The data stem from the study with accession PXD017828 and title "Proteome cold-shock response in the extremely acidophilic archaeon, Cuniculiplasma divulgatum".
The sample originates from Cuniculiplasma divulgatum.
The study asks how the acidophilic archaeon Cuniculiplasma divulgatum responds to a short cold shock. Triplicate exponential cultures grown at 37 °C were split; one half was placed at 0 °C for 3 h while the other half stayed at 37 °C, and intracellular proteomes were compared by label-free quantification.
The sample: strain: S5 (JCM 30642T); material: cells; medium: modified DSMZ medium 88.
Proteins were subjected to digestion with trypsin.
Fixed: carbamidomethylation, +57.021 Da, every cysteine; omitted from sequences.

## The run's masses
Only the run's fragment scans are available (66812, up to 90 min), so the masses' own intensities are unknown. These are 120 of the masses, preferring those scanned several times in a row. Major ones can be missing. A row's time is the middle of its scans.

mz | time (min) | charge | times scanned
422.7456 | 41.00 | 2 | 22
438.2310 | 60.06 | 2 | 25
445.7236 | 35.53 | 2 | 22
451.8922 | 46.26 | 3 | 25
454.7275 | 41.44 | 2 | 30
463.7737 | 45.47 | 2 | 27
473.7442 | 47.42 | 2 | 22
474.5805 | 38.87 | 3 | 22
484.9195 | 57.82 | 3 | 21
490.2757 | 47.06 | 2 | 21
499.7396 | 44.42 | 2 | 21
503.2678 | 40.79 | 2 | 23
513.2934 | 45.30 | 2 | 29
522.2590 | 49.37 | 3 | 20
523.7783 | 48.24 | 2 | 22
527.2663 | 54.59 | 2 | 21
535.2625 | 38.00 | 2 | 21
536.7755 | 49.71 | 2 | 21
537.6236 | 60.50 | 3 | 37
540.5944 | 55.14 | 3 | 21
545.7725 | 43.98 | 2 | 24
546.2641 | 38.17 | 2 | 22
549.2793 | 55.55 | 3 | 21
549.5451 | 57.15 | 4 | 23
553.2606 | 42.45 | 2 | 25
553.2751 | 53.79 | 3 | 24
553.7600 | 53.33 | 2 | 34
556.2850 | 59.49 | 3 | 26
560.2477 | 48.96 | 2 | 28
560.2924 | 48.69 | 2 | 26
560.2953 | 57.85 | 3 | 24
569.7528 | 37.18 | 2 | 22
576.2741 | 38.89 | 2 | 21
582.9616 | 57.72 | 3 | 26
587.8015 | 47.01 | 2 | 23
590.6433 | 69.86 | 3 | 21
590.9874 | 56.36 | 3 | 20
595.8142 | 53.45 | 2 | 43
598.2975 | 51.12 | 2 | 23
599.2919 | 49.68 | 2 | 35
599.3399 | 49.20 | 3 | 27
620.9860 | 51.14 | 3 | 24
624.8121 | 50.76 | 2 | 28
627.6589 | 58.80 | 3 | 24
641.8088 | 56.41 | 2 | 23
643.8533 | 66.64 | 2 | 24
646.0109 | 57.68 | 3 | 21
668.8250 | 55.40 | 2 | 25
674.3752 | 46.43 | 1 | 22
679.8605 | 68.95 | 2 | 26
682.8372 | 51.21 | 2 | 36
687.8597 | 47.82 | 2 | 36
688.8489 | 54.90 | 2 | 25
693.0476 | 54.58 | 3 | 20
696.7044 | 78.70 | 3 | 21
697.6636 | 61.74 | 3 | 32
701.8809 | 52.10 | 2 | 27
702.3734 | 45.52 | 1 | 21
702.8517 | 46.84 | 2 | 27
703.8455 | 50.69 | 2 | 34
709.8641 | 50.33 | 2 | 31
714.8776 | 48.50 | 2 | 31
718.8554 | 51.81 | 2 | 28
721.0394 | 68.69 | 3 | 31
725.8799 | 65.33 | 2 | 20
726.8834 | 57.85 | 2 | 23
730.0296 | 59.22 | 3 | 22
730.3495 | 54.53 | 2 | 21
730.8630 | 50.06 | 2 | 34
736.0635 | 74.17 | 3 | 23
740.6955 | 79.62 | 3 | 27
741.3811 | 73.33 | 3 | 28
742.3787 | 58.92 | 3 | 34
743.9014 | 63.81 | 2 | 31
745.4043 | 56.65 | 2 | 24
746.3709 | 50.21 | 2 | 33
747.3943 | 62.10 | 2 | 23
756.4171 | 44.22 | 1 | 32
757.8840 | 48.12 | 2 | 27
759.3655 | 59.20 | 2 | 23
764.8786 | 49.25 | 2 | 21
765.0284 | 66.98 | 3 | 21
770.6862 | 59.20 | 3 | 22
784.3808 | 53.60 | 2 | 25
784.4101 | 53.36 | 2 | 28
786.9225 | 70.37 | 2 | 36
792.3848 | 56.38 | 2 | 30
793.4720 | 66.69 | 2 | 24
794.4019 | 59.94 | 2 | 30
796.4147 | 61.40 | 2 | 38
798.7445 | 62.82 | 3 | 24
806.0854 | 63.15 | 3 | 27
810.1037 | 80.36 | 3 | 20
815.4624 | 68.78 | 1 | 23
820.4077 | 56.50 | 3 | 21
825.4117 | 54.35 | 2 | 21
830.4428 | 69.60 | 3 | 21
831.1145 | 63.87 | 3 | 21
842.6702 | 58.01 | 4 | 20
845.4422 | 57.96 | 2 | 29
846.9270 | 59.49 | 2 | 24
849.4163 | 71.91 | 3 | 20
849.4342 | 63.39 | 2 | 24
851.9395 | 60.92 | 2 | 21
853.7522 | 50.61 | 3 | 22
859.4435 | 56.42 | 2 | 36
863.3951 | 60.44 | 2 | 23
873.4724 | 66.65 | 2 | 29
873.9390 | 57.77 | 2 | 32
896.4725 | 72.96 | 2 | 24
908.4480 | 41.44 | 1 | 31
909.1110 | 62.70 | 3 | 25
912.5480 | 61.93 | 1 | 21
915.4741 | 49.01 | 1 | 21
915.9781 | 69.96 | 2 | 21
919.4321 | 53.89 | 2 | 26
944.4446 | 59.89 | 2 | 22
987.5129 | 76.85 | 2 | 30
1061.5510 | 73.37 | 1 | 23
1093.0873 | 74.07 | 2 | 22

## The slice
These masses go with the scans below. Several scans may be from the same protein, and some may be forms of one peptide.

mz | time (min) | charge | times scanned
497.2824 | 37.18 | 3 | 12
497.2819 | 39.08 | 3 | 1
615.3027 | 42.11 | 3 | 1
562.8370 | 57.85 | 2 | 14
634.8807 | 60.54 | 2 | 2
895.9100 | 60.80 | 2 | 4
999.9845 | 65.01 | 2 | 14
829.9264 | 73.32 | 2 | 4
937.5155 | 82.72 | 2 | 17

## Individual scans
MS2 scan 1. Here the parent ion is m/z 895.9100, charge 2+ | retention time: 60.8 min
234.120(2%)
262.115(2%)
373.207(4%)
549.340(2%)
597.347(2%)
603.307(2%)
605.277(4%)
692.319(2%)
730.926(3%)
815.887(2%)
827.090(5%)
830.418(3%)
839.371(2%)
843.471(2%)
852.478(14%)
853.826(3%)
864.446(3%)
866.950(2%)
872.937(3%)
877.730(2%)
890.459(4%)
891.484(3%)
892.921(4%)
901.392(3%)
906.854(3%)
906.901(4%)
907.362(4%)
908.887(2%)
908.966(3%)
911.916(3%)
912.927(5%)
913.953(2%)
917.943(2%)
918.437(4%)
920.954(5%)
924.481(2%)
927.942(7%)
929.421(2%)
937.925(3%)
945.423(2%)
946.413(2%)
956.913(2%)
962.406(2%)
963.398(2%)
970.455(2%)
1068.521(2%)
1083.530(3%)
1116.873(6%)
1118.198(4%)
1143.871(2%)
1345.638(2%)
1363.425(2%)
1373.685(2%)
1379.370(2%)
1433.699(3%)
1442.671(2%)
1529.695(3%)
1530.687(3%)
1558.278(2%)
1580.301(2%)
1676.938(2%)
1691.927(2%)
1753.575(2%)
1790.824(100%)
Assignment: NFSTEEITDELSYSR
ID confidence: probable, 90%
Source protein: Uncharacterized protein (CPM_1866, A0A1N5WPH5)
Explained peaks:
ion	m/z
y13 isotope	1530.69
y13	1529.70
y9	1083.53
y8	970.46
y12	1442.67
a2	234.12
b2	262.12

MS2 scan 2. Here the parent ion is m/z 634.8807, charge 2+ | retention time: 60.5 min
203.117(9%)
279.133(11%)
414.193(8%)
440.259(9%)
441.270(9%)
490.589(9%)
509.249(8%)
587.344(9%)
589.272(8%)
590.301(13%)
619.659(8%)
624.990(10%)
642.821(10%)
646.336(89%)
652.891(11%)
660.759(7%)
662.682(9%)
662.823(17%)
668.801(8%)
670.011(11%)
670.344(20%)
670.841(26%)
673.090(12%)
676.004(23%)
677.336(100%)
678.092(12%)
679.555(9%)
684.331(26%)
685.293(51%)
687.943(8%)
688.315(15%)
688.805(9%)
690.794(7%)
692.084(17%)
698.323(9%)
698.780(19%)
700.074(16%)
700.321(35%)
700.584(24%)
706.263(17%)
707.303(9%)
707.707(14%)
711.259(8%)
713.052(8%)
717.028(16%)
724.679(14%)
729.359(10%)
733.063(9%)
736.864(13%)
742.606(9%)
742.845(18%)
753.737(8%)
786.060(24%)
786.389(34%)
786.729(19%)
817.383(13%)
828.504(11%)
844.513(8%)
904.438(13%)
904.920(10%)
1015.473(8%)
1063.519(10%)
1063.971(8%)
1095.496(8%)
Assignment: DILVVSPGLTVR
ID confidence: uncertain, 60%
Source protein: Type III restriction protein subunit R (CSP5_0086, A0A1N5S5L5), if the peptide is right
Explained peaks:
ion	m/z
y8	828.50
b4	441.27

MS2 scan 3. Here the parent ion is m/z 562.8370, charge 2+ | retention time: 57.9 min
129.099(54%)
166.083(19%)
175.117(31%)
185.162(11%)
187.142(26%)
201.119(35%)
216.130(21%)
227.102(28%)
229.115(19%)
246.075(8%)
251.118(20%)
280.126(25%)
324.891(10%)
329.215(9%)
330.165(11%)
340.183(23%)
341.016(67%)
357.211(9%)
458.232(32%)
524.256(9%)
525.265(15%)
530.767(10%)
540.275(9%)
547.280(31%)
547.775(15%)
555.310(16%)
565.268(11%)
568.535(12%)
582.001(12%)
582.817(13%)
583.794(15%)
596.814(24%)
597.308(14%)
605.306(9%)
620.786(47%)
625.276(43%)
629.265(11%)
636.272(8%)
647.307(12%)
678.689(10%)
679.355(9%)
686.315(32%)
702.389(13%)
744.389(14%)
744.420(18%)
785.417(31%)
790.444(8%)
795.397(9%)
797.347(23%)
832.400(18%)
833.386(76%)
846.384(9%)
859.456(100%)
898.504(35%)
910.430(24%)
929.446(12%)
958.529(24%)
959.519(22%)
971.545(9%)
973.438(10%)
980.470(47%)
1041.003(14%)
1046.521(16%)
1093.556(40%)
Assignment: IIIVLDPADR
ID confidence: probable, 90%
Source protein: UTP--glucose-1-phosphate uridylyltransferase (CPM_0424, A0A1N5T3T2)
Explained peaks:
ion	m/z
y8	898.50
y4	458.23
y1	175.12
y7	785.42

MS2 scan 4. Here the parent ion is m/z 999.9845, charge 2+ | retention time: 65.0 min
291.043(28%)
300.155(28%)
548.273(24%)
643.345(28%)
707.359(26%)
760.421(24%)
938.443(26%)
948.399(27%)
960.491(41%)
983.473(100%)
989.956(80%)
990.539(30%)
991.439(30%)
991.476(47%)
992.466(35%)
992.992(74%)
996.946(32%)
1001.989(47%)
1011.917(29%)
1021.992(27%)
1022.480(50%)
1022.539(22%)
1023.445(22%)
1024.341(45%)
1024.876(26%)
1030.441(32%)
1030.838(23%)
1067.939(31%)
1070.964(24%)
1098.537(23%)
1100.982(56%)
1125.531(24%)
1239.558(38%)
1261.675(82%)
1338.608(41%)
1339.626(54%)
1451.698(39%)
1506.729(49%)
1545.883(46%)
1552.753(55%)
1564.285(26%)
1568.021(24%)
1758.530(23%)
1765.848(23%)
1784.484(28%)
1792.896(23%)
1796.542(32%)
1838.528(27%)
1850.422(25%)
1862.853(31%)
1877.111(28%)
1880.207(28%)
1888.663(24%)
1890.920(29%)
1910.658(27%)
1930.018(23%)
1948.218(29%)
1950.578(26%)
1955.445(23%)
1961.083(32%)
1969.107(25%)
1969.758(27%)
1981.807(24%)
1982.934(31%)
Assignment: DAIFTIVDSTNDPSNYVK
ID confidence: probable, 90%
Source protein: Uncharacterized protein (CSP5_1152, A0A1N5UYN6)
Explained peaks:
ion	m/z
y14	1552.75
precursor-NH3++	991.48
y12	1338.61
y13	1451.70
y11	1239.56
b6-H2O	643.35
b3	300.16
y6	707.36
b5	548.27
b7	760.42

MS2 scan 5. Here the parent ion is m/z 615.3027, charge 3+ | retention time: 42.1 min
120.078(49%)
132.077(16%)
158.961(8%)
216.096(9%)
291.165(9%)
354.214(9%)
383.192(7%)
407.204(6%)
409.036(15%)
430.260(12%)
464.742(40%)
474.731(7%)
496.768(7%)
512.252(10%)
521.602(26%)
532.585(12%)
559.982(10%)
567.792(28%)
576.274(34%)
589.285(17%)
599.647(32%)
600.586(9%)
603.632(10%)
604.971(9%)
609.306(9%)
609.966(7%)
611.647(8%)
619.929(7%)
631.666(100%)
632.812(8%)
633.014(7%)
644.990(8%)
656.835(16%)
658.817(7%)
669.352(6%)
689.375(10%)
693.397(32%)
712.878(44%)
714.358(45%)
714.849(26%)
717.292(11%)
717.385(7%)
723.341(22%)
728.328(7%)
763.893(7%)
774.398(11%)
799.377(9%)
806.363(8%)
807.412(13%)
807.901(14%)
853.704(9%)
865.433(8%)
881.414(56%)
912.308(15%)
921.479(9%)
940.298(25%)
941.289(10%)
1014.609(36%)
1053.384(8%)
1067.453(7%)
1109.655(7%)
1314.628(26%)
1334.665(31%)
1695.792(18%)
Assignment: ETSVIVHSSDTEEPSVK
ID confidence: probable, 90%
Source protein: Uncharacterized protein (CSP5_1152, A0A1N5UYN6)
Explained peaks:
ion	m/z
y13++	714.36
y12	1314.63
y15++	807.41
precursor-H2O+++	609.31
y14++	763.89

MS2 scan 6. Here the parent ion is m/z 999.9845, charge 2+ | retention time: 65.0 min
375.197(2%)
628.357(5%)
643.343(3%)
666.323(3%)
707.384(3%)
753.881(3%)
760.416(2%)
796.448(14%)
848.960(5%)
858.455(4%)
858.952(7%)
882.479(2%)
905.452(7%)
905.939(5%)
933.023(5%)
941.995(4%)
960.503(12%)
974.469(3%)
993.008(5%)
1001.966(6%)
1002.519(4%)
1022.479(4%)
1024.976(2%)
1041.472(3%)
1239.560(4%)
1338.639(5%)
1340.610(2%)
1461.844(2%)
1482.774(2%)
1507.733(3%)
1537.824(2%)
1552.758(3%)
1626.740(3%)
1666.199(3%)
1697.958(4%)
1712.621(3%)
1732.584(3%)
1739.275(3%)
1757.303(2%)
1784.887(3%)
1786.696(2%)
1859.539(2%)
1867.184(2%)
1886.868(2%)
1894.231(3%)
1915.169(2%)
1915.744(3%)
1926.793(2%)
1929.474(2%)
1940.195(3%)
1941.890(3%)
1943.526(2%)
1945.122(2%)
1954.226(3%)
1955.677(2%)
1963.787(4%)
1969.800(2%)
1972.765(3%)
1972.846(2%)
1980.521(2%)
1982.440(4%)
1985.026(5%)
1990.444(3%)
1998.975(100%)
Same precursor as scan 4 and at about the same time. The peaks in common include that scan's b7, y11 and y14.
Assignment: DAIFTIVDSTNDPSNYVK
ID confidence: uncertain, 60%
Source protein: Uncharacterized protein (CSP5_1152, A0A1N5UYN6), if the peptide is right
Explained peaks:
ion	m/z
precursor	1998.98
y12	1338.64
y11	1239.56
b6-H2O	643.34
y6	707.38
y14	1552.76
b7	760.42

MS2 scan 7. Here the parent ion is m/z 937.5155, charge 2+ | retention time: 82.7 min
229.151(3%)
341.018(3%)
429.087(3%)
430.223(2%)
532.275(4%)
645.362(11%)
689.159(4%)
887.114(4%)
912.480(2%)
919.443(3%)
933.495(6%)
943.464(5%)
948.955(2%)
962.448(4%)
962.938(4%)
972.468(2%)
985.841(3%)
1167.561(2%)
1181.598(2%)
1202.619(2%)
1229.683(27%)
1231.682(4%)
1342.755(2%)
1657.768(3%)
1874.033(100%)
Assignment: GDIVFLPDTVTEILVSR
ID confidence: uncertain, 60%
Source protein: DNA replication initiation complex subunit, GINS15 family (CPM_0243, A0A1N5SLI6), if the peptide is right
Explained peaks:
ion	m/z
precursor	1874.03
y11	1229.68
b6	645.36
b5	532.28
y12	1342.76

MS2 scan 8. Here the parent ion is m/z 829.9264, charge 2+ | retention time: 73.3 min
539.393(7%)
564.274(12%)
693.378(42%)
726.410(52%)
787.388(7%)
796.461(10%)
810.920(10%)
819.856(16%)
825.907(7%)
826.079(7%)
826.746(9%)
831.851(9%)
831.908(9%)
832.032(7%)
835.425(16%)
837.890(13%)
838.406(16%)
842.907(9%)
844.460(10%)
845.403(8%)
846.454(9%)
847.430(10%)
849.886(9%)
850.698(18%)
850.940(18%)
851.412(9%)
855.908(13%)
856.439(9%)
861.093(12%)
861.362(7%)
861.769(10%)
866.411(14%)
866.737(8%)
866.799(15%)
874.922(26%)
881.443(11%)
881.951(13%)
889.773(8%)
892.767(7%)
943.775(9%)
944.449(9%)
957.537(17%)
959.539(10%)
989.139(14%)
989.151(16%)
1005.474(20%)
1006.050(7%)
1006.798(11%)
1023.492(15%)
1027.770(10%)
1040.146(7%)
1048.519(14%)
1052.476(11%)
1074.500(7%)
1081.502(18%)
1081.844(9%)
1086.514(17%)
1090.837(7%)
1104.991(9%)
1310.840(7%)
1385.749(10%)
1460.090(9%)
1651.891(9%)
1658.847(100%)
Assignment: VEMENVIEIAENIR
ID confidence: uncertain, 60%
Source protein: Uncharacterized protein (CSP5_1152, A0A1N5UYN6), if the peptide is right
Explained peaks:
ion	m/z
precursor	1658.85
y8	957.54
y7	844.46
b8	944.45

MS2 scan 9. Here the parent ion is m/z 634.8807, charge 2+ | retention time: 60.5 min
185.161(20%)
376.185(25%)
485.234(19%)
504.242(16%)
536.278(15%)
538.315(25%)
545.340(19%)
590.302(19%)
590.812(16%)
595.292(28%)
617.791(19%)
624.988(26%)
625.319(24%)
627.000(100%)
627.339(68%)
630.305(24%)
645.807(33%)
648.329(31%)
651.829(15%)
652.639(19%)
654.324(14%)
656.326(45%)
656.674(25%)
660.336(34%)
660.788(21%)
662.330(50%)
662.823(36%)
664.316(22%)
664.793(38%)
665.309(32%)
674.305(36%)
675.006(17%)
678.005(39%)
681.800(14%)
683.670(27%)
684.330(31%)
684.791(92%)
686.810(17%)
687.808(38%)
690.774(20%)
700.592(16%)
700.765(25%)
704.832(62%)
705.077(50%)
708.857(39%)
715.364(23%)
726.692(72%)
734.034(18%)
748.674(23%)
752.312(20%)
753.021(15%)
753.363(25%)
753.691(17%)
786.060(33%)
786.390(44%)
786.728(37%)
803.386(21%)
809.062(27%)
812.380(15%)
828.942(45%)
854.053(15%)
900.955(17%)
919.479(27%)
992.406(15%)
Assignment: DILVVSPGLTVR
ID confidence: uncertain, 60%
Source protein: Type III restriction protein subunit R (CSP5_0086, A0A1N5S5L5), if the peptide is right
Explained peaks:
ion	m/z
y5	545.34

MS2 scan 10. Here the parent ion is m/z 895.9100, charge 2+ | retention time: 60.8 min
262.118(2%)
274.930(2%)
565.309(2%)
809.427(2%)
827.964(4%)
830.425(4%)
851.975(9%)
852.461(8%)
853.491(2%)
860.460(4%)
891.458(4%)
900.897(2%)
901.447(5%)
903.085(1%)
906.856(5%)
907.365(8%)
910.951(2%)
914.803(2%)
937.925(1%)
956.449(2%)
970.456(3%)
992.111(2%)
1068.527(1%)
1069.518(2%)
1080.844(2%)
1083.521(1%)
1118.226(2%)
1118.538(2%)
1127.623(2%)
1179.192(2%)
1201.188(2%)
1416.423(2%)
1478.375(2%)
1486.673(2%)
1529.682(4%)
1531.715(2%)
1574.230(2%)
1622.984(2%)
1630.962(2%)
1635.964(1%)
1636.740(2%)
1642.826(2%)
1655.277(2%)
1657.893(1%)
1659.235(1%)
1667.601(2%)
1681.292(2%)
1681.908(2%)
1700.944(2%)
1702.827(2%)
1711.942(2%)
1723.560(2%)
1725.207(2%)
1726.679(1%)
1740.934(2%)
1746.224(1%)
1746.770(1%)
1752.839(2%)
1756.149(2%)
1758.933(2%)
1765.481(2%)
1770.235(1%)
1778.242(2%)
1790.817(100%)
Same precursor as scan 1 and at about the same time. Shared peaks include scan 1's b2, y8 and y9.
Assignment: NFSTEEITDELSYSR
ID confidence: probable, 90%
Source protein: Uncharacterized protein (CPM_1866, A0A1N5WPH5)
Explained peaks:
ion	m/z
precursor	1790.82
b13	1529.68
y8	970.46
b2	262.12
y9	1083.52

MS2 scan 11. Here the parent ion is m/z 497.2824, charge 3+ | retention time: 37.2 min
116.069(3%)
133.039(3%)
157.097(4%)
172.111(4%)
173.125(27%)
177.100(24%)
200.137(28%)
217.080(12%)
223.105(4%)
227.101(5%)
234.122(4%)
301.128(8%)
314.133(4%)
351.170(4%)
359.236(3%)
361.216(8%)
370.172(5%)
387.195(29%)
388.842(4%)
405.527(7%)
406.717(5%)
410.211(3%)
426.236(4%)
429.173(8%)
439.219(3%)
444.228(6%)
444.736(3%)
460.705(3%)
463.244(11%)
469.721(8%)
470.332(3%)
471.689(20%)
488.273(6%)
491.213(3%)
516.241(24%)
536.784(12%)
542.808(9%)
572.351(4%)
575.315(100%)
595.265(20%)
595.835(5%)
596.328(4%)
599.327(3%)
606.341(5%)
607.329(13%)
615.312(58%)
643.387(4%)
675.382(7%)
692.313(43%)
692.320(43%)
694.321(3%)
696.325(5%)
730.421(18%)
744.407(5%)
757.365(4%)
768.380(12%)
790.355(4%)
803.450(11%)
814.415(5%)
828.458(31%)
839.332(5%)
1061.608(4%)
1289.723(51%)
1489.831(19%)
Assignment: TVVEVVEKPQHPK
ID confidence: probable, 90%
Source protein: UTP--glucose-1-phosphate uridylyltransferase (CPM_0424, A0A1N5T3T2)
Explained peaks:
ion	m/z
y11	1289.72
a2	173.13
precursor	1489.83
y10++	595.84
y5	606.34
y9	1061.61

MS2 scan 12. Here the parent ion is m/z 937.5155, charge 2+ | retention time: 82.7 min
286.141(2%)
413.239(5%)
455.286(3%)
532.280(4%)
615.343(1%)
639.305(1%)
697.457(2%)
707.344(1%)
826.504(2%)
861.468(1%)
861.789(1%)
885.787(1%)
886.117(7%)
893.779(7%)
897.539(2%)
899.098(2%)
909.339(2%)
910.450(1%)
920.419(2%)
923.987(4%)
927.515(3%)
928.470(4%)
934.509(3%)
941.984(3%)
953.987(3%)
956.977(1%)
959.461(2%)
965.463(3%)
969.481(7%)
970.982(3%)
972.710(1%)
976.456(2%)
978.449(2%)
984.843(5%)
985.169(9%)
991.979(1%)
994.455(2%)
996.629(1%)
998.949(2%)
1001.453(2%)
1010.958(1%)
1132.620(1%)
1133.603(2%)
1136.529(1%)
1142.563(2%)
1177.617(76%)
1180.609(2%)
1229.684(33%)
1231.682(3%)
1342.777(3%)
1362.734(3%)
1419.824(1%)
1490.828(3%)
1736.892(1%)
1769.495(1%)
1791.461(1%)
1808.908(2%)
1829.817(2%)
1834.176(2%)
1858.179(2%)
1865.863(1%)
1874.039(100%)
Assignment: GDIVFLPDTVTEILVSR
ID confidence: probable, 90%
Source protein: DNA replication initiation complex subunit, GINS15 family (CPM_0243, A0A1N5SLI6)
Explained peaks:
ion	m/z
precursor	1874.04
y11	1229.68
b5	532.28
y12	1342.78
b3	286.14
y10	1132.62
y11++	615.34

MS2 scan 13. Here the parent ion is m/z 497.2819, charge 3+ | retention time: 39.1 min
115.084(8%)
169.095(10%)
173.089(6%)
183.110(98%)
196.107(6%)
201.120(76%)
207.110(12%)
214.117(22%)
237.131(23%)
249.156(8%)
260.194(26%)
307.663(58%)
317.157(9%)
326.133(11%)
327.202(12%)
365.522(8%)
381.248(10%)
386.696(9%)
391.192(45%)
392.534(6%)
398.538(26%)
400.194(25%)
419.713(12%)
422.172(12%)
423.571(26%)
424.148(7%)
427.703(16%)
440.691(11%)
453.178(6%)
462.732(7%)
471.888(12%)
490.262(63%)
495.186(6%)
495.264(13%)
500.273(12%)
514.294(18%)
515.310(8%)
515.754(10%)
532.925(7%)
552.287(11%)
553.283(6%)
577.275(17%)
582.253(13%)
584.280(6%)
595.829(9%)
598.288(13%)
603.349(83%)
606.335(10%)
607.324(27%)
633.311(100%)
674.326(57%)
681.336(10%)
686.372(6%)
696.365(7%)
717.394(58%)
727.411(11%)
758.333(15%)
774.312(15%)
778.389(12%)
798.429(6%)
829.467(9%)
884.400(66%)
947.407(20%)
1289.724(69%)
Same precursor as scan 11, but 2 min later. Recurring here: that scan's y5, y10++ and y11.
Assignment: TVVEVVEKPQHPK
ID confidence: probable, 85%
Source protein: UTP--glucose-1-phosphate uridylyltransferase (CPM_0424, A0A1N5T3T2)
Explained peaks:
ion	m/z
b2-H2O	183.11
b2	201.12
y11	1289.72
y6-NH3	717.39
y5	606.34
y10++	595.83
y12-NH3++	686.37

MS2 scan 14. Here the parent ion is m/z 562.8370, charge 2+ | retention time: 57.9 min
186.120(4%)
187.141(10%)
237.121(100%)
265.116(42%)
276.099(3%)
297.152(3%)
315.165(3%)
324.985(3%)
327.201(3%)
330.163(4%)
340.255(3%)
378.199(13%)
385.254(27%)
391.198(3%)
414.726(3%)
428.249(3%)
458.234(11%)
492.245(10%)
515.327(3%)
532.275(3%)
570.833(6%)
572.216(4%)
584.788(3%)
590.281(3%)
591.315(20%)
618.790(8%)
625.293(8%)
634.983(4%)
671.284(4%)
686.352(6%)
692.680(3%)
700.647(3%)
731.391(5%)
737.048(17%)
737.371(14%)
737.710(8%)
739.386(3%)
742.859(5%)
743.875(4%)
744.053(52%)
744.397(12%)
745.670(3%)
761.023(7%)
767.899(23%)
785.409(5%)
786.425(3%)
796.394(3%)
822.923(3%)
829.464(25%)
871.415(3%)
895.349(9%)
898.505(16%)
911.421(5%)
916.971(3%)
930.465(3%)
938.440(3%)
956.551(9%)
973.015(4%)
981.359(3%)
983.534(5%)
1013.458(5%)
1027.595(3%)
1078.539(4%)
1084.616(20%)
Same precursor as scan 3 and at about the same time. Recurring here: that scan's y4, y7 and y8.
Assignment: IIIVLDPADR
ID confidence: probable, 90%
Source protein: UTP--glucose-1-phosphate uridylyltransferase (CPM_0424, A0A1N5T3T2)
Explained peaks:
ion	m/z
y8	898.51
y4	458.23
y6	686.35
y7	785.41
b3	340.26

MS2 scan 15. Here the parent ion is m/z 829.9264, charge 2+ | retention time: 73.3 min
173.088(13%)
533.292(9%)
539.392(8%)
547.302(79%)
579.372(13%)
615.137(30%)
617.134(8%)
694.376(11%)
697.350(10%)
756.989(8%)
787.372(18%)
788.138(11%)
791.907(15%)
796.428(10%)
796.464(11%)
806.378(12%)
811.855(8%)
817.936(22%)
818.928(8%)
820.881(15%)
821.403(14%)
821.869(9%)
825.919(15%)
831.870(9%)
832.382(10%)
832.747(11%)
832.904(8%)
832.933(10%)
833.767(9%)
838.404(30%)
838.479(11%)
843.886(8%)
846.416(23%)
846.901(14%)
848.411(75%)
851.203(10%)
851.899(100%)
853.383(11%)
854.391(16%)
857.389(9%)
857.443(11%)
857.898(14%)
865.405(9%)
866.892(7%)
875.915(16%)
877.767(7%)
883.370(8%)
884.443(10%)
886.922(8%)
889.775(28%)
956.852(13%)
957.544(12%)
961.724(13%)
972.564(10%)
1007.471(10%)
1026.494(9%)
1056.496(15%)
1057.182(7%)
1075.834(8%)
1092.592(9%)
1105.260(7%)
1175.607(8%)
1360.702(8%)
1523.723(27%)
Assignment: VEMENVIEIAENIR
ID confidence: uncertain, 60%
Source protein: Uncharacterized protein (CSP5_1152, A0A1N5UYN6), if the peptide is right
Explained peaks:
ion	m/z
precursor-NH3++	821.40
y8	957.54

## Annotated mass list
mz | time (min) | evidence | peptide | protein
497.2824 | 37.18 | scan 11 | TVVEVVEKPQHPK | UTP--glucose-1-phosphate uridylyltransferase (A0A1N5T3T2)
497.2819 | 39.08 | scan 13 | TVVEVVEKPQHPK | UTP--glucose-1-phosphate uridylyltransferase (A0A1N5T3T2)
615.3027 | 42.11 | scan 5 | ETSVIVHSSDTEEPSVK | Uncharacterized protein (A0A1N5UYN6)
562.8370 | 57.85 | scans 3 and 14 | IIIVLDPADR | UTP--glucose-1-phosphate uridylyltransferase (A0A1N5T3T2)
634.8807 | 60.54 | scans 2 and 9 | DILVVSPGLTVR (uncertain) | Type III restriction protein subunit R (A0A1N5S5L5), if the peptide is right
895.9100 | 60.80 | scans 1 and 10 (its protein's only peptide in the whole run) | NFSTEEITDELSYSR | Uncharacterized protein (A0A1N5WPH5) (rests on one peptide)
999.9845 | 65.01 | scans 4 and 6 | DAIFTIVDSTNDPSNYVK | Uncharacterized protein (A0A1N5UYN6)
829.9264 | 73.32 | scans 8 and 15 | VEMENVIEIAENIR (uncertain) | Uncharacterized protein (A0A1N5UYN6), if the peptide is right
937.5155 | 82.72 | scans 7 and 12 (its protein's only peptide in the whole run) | GDIVFLPDTVTEILVSR | DNA replication initiation complex subunit, GINS15 family (A0A1N5SLI6) (rests on one peptide)

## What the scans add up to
- Scans 3, 11, 13 and 14: 2 peptides of UTP--glucose-1-phosphate uridylyltransferase (CPM_0424, A0A1N5T3T2). These scans cover residues 57-66 and 154-166 of its 241 residues.
- Scans 4 and 5: 2 peptides of Uncharacterized protein (CSP5_1152, A0A1N5UYN6). These scans cover residues 252-269 and 377-393 of its 475 residues. Scans 6, 8 and 15 may belong here too.